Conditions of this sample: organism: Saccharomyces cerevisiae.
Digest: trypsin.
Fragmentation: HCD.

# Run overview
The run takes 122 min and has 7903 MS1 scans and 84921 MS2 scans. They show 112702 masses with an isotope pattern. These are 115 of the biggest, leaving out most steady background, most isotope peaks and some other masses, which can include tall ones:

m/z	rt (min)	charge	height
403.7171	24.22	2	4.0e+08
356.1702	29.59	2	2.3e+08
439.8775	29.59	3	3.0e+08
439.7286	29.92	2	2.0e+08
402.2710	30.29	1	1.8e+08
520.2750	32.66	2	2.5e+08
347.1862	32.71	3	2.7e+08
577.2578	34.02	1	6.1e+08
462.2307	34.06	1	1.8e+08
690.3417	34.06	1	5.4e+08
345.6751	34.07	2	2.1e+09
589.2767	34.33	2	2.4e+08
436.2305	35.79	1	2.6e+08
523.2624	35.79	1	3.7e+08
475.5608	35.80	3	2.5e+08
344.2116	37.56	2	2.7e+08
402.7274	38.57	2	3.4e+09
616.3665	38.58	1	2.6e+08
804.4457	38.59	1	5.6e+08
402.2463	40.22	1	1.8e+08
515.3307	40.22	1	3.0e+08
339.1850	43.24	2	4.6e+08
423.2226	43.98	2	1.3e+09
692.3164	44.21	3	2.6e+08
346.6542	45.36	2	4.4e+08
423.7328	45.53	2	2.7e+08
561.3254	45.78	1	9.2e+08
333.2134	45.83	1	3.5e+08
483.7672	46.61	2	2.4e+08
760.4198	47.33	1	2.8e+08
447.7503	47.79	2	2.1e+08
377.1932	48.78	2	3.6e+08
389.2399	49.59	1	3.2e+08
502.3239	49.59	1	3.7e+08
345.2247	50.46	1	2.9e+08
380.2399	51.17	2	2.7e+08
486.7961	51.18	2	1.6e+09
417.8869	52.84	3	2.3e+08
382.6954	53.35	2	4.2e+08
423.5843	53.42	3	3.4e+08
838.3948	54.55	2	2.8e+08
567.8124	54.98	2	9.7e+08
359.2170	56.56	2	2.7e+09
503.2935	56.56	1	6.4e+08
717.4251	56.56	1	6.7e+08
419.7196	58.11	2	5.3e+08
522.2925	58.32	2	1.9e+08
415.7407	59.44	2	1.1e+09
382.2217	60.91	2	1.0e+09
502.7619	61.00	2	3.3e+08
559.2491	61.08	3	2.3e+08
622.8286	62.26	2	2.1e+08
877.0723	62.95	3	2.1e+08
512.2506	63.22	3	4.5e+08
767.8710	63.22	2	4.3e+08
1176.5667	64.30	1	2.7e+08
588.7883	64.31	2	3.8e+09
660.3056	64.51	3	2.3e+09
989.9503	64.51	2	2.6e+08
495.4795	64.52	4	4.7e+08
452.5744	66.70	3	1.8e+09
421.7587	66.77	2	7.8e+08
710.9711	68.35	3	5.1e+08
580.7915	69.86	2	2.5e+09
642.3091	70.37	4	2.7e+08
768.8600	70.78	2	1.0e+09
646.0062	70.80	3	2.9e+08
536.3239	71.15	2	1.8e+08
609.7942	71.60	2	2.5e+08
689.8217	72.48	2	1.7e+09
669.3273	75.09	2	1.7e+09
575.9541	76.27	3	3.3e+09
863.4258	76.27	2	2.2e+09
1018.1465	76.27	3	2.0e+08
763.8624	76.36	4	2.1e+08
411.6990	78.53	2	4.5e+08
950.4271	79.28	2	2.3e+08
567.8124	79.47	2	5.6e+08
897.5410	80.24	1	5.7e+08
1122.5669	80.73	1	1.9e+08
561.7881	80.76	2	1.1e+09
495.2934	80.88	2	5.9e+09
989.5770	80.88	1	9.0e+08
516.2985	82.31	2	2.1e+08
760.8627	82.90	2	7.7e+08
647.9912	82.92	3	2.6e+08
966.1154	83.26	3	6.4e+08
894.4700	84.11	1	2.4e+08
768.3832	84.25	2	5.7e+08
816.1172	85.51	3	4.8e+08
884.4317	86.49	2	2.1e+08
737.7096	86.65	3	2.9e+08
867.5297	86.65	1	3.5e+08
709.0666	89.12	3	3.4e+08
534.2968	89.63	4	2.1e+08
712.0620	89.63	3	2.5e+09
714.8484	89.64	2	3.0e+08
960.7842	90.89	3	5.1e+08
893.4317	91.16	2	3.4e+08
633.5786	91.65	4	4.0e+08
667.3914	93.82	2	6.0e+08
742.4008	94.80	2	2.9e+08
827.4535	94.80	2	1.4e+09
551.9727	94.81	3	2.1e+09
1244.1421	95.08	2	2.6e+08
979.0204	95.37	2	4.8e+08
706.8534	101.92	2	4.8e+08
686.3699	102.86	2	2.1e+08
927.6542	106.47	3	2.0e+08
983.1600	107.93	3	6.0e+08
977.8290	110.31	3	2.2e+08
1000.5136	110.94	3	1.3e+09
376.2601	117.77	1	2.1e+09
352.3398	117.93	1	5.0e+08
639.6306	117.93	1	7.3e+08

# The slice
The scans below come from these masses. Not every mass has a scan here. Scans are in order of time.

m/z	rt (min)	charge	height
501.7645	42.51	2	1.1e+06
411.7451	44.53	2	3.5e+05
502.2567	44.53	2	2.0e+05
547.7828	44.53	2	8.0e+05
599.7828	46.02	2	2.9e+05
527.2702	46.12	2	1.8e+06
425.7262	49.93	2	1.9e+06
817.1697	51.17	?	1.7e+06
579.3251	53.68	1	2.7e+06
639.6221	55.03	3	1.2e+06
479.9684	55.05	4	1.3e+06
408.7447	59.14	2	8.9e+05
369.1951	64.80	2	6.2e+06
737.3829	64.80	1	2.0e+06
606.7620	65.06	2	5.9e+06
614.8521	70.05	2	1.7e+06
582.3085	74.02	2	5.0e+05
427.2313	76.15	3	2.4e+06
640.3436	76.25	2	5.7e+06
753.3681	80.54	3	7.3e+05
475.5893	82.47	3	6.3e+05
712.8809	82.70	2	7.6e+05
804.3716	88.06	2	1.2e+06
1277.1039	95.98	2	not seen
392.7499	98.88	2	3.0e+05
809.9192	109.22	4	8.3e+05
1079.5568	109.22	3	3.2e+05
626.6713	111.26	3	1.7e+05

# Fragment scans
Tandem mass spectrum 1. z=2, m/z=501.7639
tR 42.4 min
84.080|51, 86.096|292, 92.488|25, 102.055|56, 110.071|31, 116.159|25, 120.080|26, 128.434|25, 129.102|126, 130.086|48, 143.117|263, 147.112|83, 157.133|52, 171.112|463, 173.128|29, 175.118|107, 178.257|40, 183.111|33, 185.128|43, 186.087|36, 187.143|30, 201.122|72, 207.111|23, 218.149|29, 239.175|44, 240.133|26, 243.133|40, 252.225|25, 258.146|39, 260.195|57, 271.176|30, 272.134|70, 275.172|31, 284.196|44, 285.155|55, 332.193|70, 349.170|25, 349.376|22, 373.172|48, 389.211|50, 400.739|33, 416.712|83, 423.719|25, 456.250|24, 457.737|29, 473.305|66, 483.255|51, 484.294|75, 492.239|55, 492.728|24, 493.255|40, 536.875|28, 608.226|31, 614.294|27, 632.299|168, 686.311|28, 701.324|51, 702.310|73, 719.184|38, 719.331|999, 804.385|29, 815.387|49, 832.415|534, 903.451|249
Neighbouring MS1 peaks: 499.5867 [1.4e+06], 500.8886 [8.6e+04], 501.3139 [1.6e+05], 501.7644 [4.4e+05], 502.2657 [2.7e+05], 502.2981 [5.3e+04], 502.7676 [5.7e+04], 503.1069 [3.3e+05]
Labelled peaks:
m/z 147.112: y1 +K
m/z 275.172: y2 +Q
m/z 389.211: y3 +N
m/z 632.299: y5 +EN
m/z 719.331: y6 +S
m/z 832.415: y7 +I
m/z 416.712: y7(2+)
m/z 903.451: y8 +A
m/z 171.112: b2 +VA
m/z 284.196: b3 +I
m/z 129.102: y1-H2O
m/z 130.086: y1-NH3
m/z 258.146: y2-NH3
m/z 614.294: y5-H2O
m/z 701.324: y6-H2O
m/z 702.310: y6-NH3
m/z 815.387: y7-NH3
m/z 143.117: a2
m/z 493.255: parent-NH3(2+)
m/z 157.133: AI-CO internal
m/z 173.128: IS-CO internal
m/z 183.111: IS-H2O internal
m/z 185.128: AI internal
m/z 201.122: IS internal
m/z 84.080: imm(K-NH3)
m/z 86.096: imm(L/I)
m/z 102.055: imm(E)
Hits:
1. VAISENNQK 0.99

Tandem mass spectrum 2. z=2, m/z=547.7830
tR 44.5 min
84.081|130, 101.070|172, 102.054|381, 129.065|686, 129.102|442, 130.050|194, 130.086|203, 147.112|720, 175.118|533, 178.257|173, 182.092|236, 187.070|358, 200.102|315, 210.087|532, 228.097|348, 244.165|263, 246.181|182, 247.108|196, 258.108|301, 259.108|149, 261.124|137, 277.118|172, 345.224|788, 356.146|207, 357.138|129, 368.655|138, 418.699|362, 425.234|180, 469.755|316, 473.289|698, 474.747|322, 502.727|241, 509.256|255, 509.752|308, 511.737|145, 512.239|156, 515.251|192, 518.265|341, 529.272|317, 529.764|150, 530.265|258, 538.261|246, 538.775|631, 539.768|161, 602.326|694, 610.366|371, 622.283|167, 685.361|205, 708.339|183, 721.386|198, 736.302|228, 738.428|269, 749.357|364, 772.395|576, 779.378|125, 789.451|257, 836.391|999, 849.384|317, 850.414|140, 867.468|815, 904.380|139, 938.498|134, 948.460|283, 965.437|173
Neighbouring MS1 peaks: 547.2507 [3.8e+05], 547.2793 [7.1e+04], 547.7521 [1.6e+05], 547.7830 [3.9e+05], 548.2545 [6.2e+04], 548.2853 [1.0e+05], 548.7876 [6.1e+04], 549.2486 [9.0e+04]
Labelled peaks:
m/z 147.112: y1 +K
m/z 246.181: y2 +V
m/z 610.366: y5 +HNL
m/z 738.428: y6 +Q
m/z 867.468: y7 +E
m/z 938.498: y8 +A
m/z 469.755: y8(2+)
m/z 228.097: b2 +(ac)-NA
m/z 357.138: b3 +E
m/z 736.302: b6 +QHN
m/z 368.655: b6(2+)
m/z 849.384: b7 +L
m/z 948.460: b8 +V
m/z 129.102: y1-H2O
m/z 130.086: y1-NH3
m/z 721.386: y6-NH3
m/z 425.234: y7-H2O(2+)
m/z 210.087: b2-H2O
m/z 129.065: a1
m/z 200.102: a2
m/z 538.775: parent-H2O(2+)
m/z 84.081: imm(K-NH3)
m/z 101.070: imm(Q)
m/z 102.054: imm(E)
Hits:
1. (ac)-NAEQHNLVK 0.85

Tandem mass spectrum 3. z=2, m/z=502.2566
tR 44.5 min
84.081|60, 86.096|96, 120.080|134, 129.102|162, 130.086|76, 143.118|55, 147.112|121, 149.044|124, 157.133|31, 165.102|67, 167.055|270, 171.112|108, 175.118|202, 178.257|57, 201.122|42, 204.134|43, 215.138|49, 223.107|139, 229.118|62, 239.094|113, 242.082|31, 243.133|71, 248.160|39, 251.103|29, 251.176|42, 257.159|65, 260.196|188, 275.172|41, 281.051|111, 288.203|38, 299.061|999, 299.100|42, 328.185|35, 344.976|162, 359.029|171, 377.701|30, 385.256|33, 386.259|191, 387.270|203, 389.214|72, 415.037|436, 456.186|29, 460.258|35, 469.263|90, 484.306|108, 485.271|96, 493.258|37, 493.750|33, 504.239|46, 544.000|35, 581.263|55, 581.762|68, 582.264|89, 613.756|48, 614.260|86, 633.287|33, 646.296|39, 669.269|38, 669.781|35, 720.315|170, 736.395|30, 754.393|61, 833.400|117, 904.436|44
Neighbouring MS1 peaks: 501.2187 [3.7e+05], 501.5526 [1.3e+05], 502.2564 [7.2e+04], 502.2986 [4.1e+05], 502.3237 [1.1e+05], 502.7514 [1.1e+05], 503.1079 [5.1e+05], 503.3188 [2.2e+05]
Against scan 1, the neutral mass is about 0.99 Da heavier. The peaks in common include scan 1's b2, y1, y2 and y3. Moved by the same mass: scan 1's y5 to 633.287, y6 to 720.315, y7 to 833.400, y8 to 904.436.
Labelled peaks:
m/z 147.112: y1 +K
m/z 275.172: y2 +Q
m/z 389.214: y3 +N
m/z 504.239: y4 +N(deam)
m/z 633.287: y5 +E
m/z 720.315: y6 +S
m/z 833.400: y7 +I
m/z 904.436: y8 +A
m/z 171.112: b2 +VA
m/z 129.102: y1-H2O
m/z 130.086: y1-NH3
m/z 257.159: y2-H2O
m/z 143.118: a2
m/z 84.081: imm(K-NH3)
m/z 86.096: imm(L/I)
Hits:
1. VAISEN(deam)NQK 0.95

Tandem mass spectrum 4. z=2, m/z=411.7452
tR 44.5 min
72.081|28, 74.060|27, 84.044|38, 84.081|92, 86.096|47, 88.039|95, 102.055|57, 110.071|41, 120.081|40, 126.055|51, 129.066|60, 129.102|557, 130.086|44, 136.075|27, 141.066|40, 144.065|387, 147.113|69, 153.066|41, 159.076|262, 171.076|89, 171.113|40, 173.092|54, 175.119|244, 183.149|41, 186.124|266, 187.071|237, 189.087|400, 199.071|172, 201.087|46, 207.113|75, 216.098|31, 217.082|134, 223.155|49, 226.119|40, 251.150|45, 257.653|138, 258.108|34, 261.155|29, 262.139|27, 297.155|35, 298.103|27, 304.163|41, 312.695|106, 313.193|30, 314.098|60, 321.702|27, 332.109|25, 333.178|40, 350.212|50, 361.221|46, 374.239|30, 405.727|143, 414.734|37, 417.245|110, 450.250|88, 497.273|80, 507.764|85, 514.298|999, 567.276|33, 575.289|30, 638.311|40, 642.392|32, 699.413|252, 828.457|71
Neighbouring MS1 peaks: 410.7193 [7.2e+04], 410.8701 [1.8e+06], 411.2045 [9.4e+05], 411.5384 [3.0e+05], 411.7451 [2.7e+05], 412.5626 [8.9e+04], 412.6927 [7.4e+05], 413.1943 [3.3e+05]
Labelled peaks:
m/z 147.113: y1 +K
m/z 261.155: y2 +N
m/z 374.239: y3 +I
m/z 312.695: y5(2+) +HI
m/z 361.221: y6(2+) +P
m/z 129.102: y1-H2O
m/z 130.086: y1-NH3
m/z 74.060: a1
m/z 171.113: a2
m/z 84.081: imm(K-NH3)
m/z 86.096: imm(L/I)
m/z 110.071: imm(H)
Hits:
1. TPHIINK 0.70

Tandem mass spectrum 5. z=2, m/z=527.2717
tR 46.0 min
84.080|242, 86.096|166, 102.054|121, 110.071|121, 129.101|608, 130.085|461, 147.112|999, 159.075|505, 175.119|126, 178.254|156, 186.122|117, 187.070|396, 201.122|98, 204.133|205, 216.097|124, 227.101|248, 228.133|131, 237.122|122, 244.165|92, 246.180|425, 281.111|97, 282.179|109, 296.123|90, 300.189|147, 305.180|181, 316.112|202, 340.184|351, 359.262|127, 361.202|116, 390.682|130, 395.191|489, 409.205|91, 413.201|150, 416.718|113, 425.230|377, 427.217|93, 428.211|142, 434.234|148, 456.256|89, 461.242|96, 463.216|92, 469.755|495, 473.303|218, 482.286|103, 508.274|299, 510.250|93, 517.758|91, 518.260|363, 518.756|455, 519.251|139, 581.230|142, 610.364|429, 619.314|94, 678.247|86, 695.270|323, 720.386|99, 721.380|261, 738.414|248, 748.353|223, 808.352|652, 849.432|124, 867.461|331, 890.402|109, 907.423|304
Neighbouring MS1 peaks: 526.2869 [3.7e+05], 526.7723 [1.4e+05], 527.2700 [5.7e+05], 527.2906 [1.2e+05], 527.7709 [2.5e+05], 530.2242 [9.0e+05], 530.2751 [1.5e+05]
Relative to scan 2, the neutral mass is about 41.02 Da lighter. Recurring here: that scan's y1, y2, y5, y6, y7 and y8(2+). Shifted by that mass: that scan's b2 to 187.070, b3 to 316.112, b6 to 695.270, b7 to 808.352, b8 to 907.423.
Labelled peaks:
m/z 147.112: y1 +K
m/z 246.180: y2 +V
m/z 359.262: y3 +L
m/z 473.303: y4 +N
m/z 610.364: y5 +H
m/z 738.414: y6 +Q
m/z 867.461: y7 +E
m/z 434.234: y7(2+)
m/z 469.755: y8(2+) +A
m/z 187.070: b2 +N(deam)A
m/z 316.112: b3 +E
m/z 581.230: b5 +QH
m/z 695.270: b6 +N
m/z 808.352: b7 +L
m/z 907.423: b8 +V
m/z 129.101: y1-H2O
m/z 130.085: y1-NH3
m/z 361.202: y6-NH3(2+)
m/z 425.230: y7-H2O(2+)
m/z 461.242: y8-NH3(2+)
m/z 678.247: b6-NH3
m/z 890.402: b8-NH3
m/z 159.075: a2
m/z 518.260: parent-H2O(2+)
m/z 518.756: parent-NH3(2+)
m/z 228.133: NL internal
m/z 84.080: imm(K-NH3)
m/z 86.096: imm(L/I)
m/z 102.054: imm(E)
m/z 110.071: imm(H)
Hits:
1. N(deam)AEQHNLVK 0.99

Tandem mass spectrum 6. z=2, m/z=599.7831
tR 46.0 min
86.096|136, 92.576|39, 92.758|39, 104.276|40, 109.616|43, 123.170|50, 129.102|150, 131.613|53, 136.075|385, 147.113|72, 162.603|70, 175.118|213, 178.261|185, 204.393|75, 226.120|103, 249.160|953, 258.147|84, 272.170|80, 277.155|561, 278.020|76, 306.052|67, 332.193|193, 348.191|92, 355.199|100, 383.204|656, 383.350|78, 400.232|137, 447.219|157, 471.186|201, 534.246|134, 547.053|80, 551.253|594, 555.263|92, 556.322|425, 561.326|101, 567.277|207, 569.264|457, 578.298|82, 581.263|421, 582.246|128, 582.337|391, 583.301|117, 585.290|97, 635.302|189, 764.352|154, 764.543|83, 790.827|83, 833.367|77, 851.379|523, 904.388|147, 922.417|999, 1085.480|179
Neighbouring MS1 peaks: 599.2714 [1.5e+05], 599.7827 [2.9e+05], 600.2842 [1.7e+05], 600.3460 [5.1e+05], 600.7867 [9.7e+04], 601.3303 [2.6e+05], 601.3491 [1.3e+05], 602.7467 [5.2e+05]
Labelled peaks:
m/z 147.113: y1 +K
m/z 332.193: y3 +GQ
m/z 447.219: y4 +N(deam)
m/z 534.246: y5 +S
m/z 635.302: y6 +T
m/z 764.352: y7 +E
m/z 851.379: y8 +S
m/z 922.417: y9 +A
m/z 1085.480: y10 +Y
m/z 277.155: b2 +LY
m/z 348.191: b3 +A
m/z 129.102: y1-H2O
m/z 258.147: y2-NH3
m/z 833.367: y8-H2O
m/z 904.388: y9-H2O
m/z 249.160: a2
m/z 86.096: imm(L/I)
m/z 136.075: imm(Y)
Hits:
1. LYASETSN(deam)GQK 0.99

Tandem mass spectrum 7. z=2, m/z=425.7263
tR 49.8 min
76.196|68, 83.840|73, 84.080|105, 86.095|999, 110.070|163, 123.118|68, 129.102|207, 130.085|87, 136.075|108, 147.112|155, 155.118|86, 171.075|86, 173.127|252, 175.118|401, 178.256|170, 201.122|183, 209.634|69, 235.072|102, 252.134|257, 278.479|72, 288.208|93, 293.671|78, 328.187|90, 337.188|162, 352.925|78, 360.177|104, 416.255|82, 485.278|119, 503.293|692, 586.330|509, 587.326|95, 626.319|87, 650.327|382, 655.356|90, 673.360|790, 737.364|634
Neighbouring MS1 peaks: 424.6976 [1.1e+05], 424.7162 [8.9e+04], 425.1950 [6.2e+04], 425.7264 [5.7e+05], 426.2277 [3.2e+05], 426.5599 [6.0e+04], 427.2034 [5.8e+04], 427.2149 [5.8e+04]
Labelled peaks:
m/z 175.118: y1 +R
m/z 416.255: y3 +QL
m/z 503.293: y4 +S
m/z 650.327: y5 +M(ox)
m/z 737.364: y6 +S
m/z 201.122: b2 +LS
m/z 485.278: y4-H2O
m/z 586.330: y5-CH4SO
m/z 673.360: y6-CH4SO
m/z 360.177: y6-H2O(2+)
m/z 173.127: a2
m/z 235.072: SM(ox) internal
m/z 86.095: imm(L/I)
Hits:
1. LSM(ox)SQLR 0.95

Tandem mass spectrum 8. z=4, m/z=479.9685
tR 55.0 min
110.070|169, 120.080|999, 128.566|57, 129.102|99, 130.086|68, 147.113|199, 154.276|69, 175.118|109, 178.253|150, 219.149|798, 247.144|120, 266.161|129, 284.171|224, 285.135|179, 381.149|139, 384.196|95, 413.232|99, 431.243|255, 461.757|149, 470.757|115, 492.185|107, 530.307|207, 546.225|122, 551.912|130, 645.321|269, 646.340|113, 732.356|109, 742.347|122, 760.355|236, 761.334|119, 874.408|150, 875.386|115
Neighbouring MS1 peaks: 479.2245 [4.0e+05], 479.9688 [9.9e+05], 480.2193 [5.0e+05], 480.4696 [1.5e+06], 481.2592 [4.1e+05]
Labelled peaks:
m/z 147.113: y1 +K
m/z 284.171: y2 +H
m/z 431.243: y3 +F
m/z 530.307: y4 +V
m/z 760.355: y6 +DD
m/z 874.408: y7 +N
m/z 247.144: b2 +FV
m/z 129.102: y1-H2O
m/z 130.086: y1-NH3
m/z 266.161: y2-H2O
m/z 413.232: y3-H2O
m/z 742.347: y6-H2O
m/z 219.149: a2
m/z 285.135: FH internal
m/z 381.149: QDH internal
m/z 110.070: imm(H)
m/z 120.080: imm(F)
Hits:
1. FVQDHQSSNNDDVFHK 0.90

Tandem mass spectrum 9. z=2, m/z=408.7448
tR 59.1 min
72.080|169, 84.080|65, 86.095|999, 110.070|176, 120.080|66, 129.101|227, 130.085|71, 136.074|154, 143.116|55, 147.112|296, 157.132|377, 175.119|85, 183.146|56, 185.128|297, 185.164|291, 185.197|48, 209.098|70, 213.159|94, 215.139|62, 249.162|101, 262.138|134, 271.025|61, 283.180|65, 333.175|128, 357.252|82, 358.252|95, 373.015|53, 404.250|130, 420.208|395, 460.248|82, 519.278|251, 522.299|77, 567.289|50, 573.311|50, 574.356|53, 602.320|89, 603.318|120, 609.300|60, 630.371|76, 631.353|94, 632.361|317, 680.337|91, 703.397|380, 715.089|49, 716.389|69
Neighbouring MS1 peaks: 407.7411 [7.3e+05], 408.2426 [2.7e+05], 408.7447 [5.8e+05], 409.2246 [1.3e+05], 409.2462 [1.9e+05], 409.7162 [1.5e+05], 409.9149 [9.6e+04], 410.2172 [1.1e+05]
Labelled peaks:
m/z 147.112: y1 +K
m/z 262.138: y2 +D
m/z 333.175: y3 +A
m/z 420.208: y4 +S
m/z 519.278: y5 +V
m/z 632.361: y6 +I
m/z 703.397: y7 +A
m/z 185.128: b2 +IA
m/z 129.101: y1-H2O
m/z 130.085: y1-NH3
m/z 157.132: a2
m/z 185.164: IV-CO internal
m/z 213.159: IV internal
m/z 72.080: imm(V)
m/z 84.080: imm(K-NH3)
m/z 86.095: imm(L/I)
Hits:
1. IAIVSADK 0.99

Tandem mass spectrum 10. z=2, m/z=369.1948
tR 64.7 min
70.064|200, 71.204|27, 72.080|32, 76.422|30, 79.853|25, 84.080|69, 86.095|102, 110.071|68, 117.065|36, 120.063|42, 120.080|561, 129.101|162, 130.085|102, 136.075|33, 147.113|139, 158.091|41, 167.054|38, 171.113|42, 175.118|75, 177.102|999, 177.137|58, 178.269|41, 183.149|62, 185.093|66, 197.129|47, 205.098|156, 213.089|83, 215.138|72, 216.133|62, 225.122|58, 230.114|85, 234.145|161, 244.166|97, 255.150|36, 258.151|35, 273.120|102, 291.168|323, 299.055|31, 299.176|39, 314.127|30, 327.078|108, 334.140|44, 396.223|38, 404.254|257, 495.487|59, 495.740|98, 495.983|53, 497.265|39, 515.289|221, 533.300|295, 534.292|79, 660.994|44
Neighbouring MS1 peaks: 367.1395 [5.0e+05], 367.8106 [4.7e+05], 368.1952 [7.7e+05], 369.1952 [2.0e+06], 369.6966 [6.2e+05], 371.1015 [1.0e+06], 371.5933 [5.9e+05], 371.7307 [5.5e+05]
Labelled peaks:
m/z 147.113: y1 +K
m/z 234.145: y2 +S
m/z 291.168: y3 +G
m/z 404.254: y4 +L
m/z 533.300: y5 +E
m/z 205.098: b2 +GF
m/z 334.140: b3 +E
m/z 129.101: y1-H2O
m/z 130.085: y1-NH3
m/z 216.133: y2-H2O
m/z 515.289: y5-H2O
m/z 177.102: a2
m/z 171.113: LG internal
m/z 84.080: imm(K-NH3)
m/z 86.095: imm(L/I)
m/z 120.080: imm(F)
Hits:
1. GFELGSK 0.95

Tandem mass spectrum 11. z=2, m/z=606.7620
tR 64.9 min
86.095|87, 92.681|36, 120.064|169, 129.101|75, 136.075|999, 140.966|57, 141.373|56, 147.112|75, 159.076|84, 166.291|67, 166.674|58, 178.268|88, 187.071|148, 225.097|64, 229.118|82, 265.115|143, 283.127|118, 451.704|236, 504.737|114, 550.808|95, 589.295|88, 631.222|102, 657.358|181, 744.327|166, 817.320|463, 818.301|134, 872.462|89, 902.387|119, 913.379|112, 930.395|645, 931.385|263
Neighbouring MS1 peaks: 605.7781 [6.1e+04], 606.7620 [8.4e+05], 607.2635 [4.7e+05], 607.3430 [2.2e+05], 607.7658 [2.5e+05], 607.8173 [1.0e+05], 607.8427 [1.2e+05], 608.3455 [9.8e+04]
Labelled peaks:
m/z 120.064: y1 +T
m/z 283.127: y2 +Y
m/z 187.071: b2 +AD
m/z 817.320: b7
m/z 930.395: b8 +L
m/z 265.115: y2-H2O
m/z 913.379: b8-NH3
m/z 159.076: a2
m/z 225.097: SH internal
m/z 86.095: imm(L/I)
m/z 136.075: imm(Y)
Hits:
1. ADYESHNLYT 0.70

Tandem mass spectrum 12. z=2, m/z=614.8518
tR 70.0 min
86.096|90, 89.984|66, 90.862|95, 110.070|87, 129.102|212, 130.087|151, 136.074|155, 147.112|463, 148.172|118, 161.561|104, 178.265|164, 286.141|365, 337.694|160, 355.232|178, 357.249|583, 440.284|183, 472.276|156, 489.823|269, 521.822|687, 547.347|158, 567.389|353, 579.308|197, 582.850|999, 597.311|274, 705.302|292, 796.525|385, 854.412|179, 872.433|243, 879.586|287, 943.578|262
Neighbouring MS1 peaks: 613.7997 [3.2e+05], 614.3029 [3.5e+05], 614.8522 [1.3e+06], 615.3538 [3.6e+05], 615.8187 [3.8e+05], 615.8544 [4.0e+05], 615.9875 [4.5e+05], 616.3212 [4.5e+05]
Labelled peaks:
m/z 147.112: y1 +K
m/z 357.249: y3 +PI
m/z 567.389: y5 +PL
m/z 796.525: y7 +TK
m/z 943.578: y8 +M(ox)
m/z 521.822: y9(2+) +V
m/z 286.141: b3 +ADV
m/z 129.102: y1-H2O
m/z 130.087: y1-NH3
m/z 489.823: y9-CH4SO(2+)
m/z 86.096: imm(L/I)
Hits:
1. ADVM(ox)TKPLPIK 0.99

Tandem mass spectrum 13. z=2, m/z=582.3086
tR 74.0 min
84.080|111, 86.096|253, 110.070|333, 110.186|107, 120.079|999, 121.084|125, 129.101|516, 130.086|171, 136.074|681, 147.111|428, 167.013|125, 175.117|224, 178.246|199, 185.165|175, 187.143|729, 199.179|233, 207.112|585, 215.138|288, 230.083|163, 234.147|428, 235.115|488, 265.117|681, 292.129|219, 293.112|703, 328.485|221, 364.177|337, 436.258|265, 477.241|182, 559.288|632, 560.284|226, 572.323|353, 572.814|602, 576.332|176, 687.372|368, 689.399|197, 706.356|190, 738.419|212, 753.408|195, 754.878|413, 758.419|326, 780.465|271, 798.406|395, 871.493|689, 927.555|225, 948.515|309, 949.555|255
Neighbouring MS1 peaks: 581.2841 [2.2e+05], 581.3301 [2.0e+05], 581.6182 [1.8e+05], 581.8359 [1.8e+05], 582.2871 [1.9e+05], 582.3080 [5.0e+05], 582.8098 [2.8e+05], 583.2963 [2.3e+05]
Labelled peaks:
m/z 147.111: y1 +K
m/z 559.288: y4 +PWE
m/z 687.372: y5 +K
m/z 758.419: y6 +A
m/z 871.493: y7 +L
m/z 436.258: y7(2+)
m/z 293.112: b2 +YE
m/z 477.241: b4 +LA
m/z 129.101: y1-H2O
m/z 130.086: y1-NH3
m/z 265.117: a2
m/z 84.080: imm(K-NH3)
m/z 86.096: imm(L/I)
m/z 136.074: imm(Y)
Hits:
1. YELAKPWEK 0.99

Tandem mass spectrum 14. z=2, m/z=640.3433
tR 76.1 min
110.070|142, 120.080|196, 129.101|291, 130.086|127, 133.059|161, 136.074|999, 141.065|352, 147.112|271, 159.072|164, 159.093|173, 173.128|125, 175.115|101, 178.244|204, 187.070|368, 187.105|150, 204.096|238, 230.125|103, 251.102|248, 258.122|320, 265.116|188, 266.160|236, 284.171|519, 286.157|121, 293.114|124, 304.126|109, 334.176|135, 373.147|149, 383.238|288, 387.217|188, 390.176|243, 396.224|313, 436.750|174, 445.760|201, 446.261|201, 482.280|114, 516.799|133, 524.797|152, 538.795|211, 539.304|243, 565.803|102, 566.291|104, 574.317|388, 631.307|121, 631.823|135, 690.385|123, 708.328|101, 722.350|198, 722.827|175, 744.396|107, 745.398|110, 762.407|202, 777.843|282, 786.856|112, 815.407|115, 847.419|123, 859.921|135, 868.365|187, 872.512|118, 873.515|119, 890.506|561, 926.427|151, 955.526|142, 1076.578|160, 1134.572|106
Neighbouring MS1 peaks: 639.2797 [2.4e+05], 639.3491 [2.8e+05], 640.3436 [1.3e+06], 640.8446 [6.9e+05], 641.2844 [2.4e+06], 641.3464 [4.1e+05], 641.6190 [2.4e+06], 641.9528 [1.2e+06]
Labelled peaks:
m/z 133.059: y1 +N
m/z 204.096: y2 +A
m/z 390.176: y3 +W
m/z 690.385: b6
m/z 396.224: b7(2+) +T
m/z 890.506: b8 +V
m/z 445.760: b8(2+)
m/z 1076.578: b9 +W
m/z 538.795: b9(2+)
m/z 574.317: b10(2+) +A
m/z 187.070: y2-NH3
m/z 373.147: y3-NH3
m/z 1134.572: y10-NH3
m/z 387.217: b7-H2O(2+)
m/z 872.512: b8-H2O
m/z 436.750: b8-H2O(2+)
m/z 565.803: b10-NH3(2+)
m/z 631.823: parent-NH3(2+)
m/z 110.070: imm(H)
m/z 159.093: imm(W)
m/z 446.261: b8(2+)+i
m/z 873.515: b8-H2O+i
Hits:
1. KPVDLHTVWAN 0.98

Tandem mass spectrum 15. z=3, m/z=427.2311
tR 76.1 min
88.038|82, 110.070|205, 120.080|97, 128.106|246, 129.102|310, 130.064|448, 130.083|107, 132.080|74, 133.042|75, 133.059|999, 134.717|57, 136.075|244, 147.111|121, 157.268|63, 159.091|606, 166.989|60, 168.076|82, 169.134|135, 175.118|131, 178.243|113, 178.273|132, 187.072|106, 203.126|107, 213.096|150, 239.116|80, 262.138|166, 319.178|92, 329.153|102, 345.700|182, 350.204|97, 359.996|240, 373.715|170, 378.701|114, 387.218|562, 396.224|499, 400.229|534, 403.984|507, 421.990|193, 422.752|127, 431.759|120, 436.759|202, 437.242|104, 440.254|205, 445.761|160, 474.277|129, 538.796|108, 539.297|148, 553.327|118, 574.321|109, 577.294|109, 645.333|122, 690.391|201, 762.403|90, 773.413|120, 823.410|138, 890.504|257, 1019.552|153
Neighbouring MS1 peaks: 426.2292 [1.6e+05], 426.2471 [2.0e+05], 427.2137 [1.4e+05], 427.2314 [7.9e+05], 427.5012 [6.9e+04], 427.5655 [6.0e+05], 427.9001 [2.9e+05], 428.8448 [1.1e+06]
The same neutral mass as scan 14, in a different charge state and at about the same time. Shared peaks include that scan's b6, b7(2+), b8, b8(2+), b9(2+), b10(2+) and y1.
Labelled peaks:
m/z 133.059: y1 +N
m/z 440.254: b4
m/z 553.327: b5 +L
m/z 690.391: b6 +H
m/z 345.700: b6(2+)
m/z 396.224: b7(2+) +T
m/z 890.504: b8 +V
m/z 445.761: b8(2+)
m/z 538.796: b9(2+) +W
m/z 574.321: b10(2+) +A
m/z 187.072: y2-NH3
m/z 823.410: y7-NH3
m/z 387.218: b7-H2O(2+)
m/z 436.759: b8-H2O(2+)
m/z 437.242: b8-NH3(2+)
m/z 88.038: imm(D)
m/z 110.070: imm(H)
m/z 159.091: imm(W)
Hits:
1. KPVDLHTVWAN 0.99

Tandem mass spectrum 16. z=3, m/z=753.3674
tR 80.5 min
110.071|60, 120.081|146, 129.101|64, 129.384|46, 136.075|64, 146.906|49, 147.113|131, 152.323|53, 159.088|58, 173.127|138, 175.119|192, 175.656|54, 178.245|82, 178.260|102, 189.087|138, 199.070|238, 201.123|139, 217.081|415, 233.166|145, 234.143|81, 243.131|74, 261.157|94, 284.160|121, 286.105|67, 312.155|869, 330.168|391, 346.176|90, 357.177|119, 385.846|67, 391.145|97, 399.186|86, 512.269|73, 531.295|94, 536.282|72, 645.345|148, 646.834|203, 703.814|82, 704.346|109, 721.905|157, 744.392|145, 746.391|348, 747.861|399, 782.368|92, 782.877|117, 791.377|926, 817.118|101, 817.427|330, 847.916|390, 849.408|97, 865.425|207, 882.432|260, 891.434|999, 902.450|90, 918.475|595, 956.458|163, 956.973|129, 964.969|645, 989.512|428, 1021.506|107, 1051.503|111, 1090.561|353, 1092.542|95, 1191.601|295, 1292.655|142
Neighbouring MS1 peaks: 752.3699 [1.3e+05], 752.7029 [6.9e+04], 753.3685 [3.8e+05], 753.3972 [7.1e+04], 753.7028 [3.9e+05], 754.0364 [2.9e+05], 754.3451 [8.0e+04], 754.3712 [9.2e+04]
Labelled peaks:
m/z 175.119: y1 +R
m/z 531.295: y4 +NNK
m/z 645.345: y5 +N
m/z 746.391: y6 +T
m/z 817.427: y7 +A
m/z 918.475: y8 +T
m/z 989.512: y9 +A
m/z 1090.561: y10 +T
m/z 1191.601: y11 +T
m/z 1292.655: y12 +T
m/z 646.834: y12(2+)
m/z 704.346: y13(2+) +D
m/z 747.861: y14(2+) +S
m/z 791.377: y15(2+) +S
m/z 847.916: y16(2+) +L
m/z 891.434: y17(2+) +S
m/z 964.969: y18(2+) +F
m/z 1021.506: y19(2+) +L
m/z 217.081: b2 +DT
m/z 330.168: b3 +L
m/z 782.368: y15-H2O(2+)
m/z 882.432: y17-H2O(2+)
m/z 956.458: y18-NH3(2+)
m/z 199.070: b2-H2O
m/z 312.155: b3-H2O
m/z 189.087: a2
m/z 173.127: SL-CO internal
m/z 201.123: SL internal
m/z 233.166: LF-CO internal
m/z 261.157: LF internal
m/z 391.145: SSDT internal
m/z 120.081: imm(F)
Hits:
1. DTLFSLSSDTTTATATNNNKR 0.99

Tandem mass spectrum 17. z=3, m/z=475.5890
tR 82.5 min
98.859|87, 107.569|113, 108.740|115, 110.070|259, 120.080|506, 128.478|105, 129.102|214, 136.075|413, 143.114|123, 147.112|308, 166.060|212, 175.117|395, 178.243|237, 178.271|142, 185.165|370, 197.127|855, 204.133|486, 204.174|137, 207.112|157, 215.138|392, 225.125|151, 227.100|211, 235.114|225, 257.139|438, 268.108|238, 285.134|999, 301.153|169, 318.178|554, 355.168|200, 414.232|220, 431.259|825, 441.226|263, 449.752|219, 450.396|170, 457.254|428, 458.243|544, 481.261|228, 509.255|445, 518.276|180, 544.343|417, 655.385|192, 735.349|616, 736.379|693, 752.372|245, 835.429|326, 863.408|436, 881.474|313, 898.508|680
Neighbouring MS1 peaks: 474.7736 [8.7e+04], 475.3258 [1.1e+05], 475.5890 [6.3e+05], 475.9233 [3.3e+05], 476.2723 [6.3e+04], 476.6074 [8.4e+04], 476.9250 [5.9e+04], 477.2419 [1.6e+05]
Labelled peaks:
m/z 147.112: y1 +K
m/z 204.133: y2 +G
m/z 318.178: y3 +N
m/z 431.259: y4 +I
m/z 544.343: y5 +L
m/z 898.508: y8 +PEQ
m/z 449.752: y8(2+)
m/z 518.276: y9(2+) +H
m/z 129.102: y1-H2O
m/z 301.153: y3-NH3
m/z 414.232: y4-NH3
m/z 655.385: y6-NH3
m/z 881.474: y8-NH3
m/z 225.125: b2-H2O
m/z 509.255: b4-H2O
m/z 735.349: b6-H2O
m/z 863.408: b7-H2O
m/z 215.138: a2
m/z 227.100: PE internal
m/z 257.139: FH-CO internal
m/z 285.134: FH internal
m/z 110.070: imm(H)
m/z 120.080: imm(F)
Hits:
1. ELFHPEQLINGK 0.99

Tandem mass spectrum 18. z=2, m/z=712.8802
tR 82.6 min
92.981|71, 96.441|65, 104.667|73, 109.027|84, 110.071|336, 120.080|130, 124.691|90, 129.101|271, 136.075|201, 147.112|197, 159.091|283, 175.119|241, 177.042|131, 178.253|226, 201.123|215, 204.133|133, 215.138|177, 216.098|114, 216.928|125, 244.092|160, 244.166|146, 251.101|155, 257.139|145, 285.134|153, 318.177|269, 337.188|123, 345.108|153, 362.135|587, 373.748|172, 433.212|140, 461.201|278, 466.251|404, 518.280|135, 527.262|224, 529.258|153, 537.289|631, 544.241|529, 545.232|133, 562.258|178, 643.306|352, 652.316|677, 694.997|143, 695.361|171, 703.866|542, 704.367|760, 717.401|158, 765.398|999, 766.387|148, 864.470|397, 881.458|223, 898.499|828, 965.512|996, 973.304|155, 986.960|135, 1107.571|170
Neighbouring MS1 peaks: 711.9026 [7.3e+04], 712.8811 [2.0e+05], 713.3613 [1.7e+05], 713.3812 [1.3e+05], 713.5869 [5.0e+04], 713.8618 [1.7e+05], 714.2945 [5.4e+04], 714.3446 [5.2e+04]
The same neutral mass as scan 17, in a different charge state and at about the same time. Recurring here: that scan's y1, y2, y3, y8 and y9(2+).
Labelled peaks:
m/z 147.112: y1 +K
m/z 204.133: y2 +G
m/z 318.177: y3 +N
m/z 898.499: y8
m/z 518.280: y9(2+) +H
m/z 527.262: b4
m/z 1107.571: b9
m/z 129.101: y1-H2O
m/z 881.458: y8-NH3
m/z 215.138: a2
m/z 703.866: parent-H2O(2+)
m/z 704.367: parent-NH3(2+)
m/z 110.071: imm(H)
m/z 120.080: imm(F)
Hits:
1. ELFHPEQLINGK 0.90

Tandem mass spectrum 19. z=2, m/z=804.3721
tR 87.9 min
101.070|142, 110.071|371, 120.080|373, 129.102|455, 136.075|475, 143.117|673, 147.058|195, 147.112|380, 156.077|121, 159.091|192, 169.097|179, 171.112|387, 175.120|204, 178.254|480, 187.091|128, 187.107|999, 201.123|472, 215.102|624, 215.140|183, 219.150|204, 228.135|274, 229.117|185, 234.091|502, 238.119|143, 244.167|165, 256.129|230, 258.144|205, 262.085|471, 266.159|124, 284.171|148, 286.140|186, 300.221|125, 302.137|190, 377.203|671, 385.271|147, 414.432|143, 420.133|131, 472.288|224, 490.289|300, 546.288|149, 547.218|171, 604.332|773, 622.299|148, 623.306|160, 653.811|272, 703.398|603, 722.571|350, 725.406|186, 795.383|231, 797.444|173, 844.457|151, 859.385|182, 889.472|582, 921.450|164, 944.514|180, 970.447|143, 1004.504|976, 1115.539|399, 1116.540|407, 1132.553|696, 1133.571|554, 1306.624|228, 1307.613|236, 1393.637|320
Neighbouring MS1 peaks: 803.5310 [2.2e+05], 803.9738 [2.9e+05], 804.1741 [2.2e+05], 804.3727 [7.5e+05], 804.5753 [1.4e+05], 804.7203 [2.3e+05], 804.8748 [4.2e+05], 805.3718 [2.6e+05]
Labelled peaks:
m/z 147.112: y1 +K
m/z 377.203: y3 +TE
m/z 490.289: y4 +L
m/z 604.332: y5 +N
m/z 703.398: y6 +V
m/z 889.472: y7 +W
m/z 1004.504: y8 +D
m/z 1132.553: y9 +Q
m/z 1306.624: y10 +C[+71.0371]
m/z 653.811: y10(2+)
m/z 1393.637: y11 +S
m/z 215.102: b2 +DV
m/z 302.137: b3 +S
m/z 129.102: y1-H2O
m/z 258.144: y2-H2O
m/z 1115.539: y9-NH3
m/z 187.107: a2
m/z 795.383: parent-H2O(2+)
m/z 215.140: LT internal
m/z 228.135: NL internal
m/z 234.091: SC[+71.0371]-CO internal
m/z 262.085: SC[+71.0371] internal
m/z 101.070: imm(Q)
m/z 159.091: imm(W)
m/z 1116.540: y9-NH3+i
Hits:
1. DVSC[+71.0371]QDWVNLTEK 0.90

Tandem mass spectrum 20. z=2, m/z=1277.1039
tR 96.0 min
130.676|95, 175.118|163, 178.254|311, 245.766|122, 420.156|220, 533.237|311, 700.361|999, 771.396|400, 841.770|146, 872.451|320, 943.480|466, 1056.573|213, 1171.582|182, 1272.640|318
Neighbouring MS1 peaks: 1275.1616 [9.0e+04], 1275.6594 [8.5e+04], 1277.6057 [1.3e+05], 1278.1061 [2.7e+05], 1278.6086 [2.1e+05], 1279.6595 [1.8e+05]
Labelled peaks:
m/z 175.118: y1 +R
m/z 700.361: y6
m/z 771.396: y7 +A
m/z 420.156: b4
m/z 533.237: b5 +I
Hits:
1. M(ox)SANISETTAMITDIANAPAEIDR as its M+2 isotope 0.35
2. M(ox)SANISETTAMITDIAN(deam)APAEIDR as its M+1 isotope 0.25
Deamidation and a 13C precursor both add about 1 Da.

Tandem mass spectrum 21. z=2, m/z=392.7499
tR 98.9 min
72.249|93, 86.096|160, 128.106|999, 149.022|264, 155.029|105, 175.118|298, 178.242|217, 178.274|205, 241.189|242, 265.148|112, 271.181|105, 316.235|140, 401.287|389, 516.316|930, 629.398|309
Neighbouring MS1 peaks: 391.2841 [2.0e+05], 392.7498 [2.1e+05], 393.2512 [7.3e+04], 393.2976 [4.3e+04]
Labelled peaks:
m/z 629.398: y6
m/z 128.106: a1
m/z 86.096: imm(L/I)
Hits:
1. (ac)-LSKPLGK 0.25

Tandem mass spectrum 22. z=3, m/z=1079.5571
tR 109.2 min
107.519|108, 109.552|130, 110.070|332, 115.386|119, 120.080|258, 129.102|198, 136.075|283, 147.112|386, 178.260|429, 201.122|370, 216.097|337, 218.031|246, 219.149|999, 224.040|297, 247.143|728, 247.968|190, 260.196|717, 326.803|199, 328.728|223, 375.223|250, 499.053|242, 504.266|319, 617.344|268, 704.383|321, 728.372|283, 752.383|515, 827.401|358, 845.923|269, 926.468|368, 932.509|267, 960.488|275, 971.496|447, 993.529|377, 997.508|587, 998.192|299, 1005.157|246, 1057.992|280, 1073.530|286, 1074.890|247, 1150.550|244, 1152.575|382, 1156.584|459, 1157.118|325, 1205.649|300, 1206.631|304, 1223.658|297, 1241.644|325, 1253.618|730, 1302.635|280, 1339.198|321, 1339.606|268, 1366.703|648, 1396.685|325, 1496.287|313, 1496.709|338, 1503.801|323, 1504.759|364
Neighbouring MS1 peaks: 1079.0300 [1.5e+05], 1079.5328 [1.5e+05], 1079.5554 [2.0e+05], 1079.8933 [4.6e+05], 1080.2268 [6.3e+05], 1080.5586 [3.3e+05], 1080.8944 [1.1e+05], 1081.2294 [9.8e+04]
Labelled peaks:
m/z 147.112: y1 +K
m/z 260.196: y2 +L
m/z 375.223: y3 +D
m/z 504.266: y4 +E
m/z 617.344: y5 +I
m/z 704.383: y6 +S
m/z 1152.575: y10
m/z 1253.618: y11 +T
m/z 1366.703: y12 +L
m/z 752.383: y13(2+) +H
m/z 247.143: b2 +FV
m/z 827.401: b8
m/z 926.468: b9 +V
m/z 997.508: b10 +A
m/z 1223.658: b12 +LL
m/z 129.102: y1-H2O
m/z 1206.631: b12-NH3
m/z 728.372: b14-H2O(2+)
m/z 219.149: a2
m/z 201.122: LS internal
m/z 110.070: imm(H)
m/z 120.080: imm(F)
m/z 136.075: imm(Y)
Hits:
1. FVLSN(deam)GHAVALLYSM(ox)LHLTGYDLSIEDLK 0.85

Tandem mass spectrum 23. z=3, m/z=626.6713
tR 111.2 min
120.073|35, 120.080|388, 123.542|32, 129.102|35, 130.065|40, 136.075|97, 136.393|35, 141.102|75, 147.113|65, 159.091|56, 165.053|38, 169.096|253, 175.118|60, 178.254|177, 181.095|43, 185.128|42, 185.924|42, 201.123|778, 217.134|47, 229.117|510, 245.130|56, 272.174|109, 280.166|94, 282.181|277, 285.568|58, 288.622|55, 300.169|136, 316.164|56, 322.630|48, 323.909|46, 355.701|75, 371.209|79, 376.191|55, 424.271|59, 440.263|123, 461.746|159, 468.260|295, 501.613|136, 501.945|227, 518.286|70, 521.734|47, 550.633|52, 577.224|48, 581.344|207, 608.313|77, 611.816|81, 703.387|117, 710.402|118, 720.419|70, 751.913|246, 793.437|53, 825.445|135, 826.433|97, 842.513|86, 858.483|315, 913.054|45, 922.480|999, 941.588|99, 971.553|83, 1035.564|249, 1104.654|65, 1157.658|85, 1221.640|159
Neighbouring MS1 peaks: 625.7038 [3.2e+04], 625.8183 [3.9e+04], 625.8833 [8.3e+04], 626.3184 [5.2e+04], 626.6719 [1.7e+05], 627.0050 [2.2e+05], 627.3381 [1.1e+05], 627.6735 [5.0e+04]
Labelled peaks:
m/z 175.118: y1 +R
m/z 710.402: y5
m/z 355.701: y5(2+)
m/z 922.480: y7 +PD
m/z 461.746: y7(2+)
m/z 1035.564: y8 +I
m/z 518.286: y8(2+)
m/z 1221.640: y9 +W
m/z 703.387: y11(2+) +AL
m/z 751.913: y12(2+) +P
m/z 501.613: y12(3+)
m/z 550.633: y13(3+) +F
m/z 229.117: b2 +DL
m/z 376.191: b3 +F
m/z 858.483: y7-CH4SO
m/z 201.123: a2
m/z 141.102: PA-CO internal
m/z 169.096: PA internal
m/z 185.128: AL internal
m/z 217.134: FP-CO internal
m/z 245.130: FP internal
m/z 272.174: LW-CO internal
m/z 282.181: PAL internal
m/z 300.169: LW internal
m/z 316.164: FPA internal
m/z 371.209: ALW internal
m/z 468.260: PALW internal
m/z 581.344: PALWI internal
m/z 120.080: imm(F)
m/z 159.091: imm(W)
m/z 501.945: y12(3+)+i
Hits:
1. DLFPALWIPDLFM(ox)KR 0.99

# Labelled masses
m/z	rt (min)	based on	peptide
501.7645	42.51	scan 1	VAISENNQK
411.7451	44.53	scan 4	TPHIINK (uncertain)
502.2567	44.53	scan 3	VAISEN(deam)NQK
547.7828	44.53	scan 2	(ac)-NAEQHNLVK
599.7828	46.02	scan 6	LYASETSN(deam)GQK
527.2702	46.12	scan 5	N(deam)AEQHNLVK
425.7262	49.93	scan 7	LSM(ox)SQLR
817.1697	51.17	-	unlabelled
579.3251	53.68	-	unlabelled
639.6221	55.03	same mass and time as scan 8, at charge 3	FVQDHQSSNNDDVFHK
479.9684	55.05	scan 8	FVQDHQSSNNDDVFHK
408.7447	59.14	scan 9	IAIVSADK
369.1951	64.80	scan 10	GFELGSK
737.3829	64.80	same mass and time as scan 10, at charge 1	GFELGSK
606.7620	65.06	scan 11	ADYESHNLYT (uncertain)
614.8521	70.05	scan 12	ADVM(ox)TKPLPIK
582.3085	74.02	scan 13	YELAKPWEK
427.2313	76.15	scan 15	KPVDLHTVWAN
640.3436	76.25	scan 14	KPVDLHTVWAN
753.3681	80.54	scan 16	DTLFSLSSDTTTATATNNNKR
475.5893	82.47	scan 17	ELFHPEQLINGK
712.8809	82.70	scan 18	ELFHPEQLINGK
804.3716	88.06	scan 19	DVSC[+71.0371]QDWVNLTEK
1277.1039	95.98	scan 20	M(ox)SANISETTAMITDIANAPAEIDR as its M+2 isotope (only a guess)
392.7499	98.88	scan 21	(ac)-LSKPLGK (only a guess)
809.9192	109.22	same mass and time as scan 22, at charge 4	FVLSN(deam)GHAVALLYSM(ox)LHLTGYDLSIEDLK
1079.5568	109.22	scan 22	FVLSN(deam)GHAVALLYSM(ox)LHLTGYDLSIEDLK
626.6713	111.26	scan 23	DLFPALWIPDLFM(ox)KR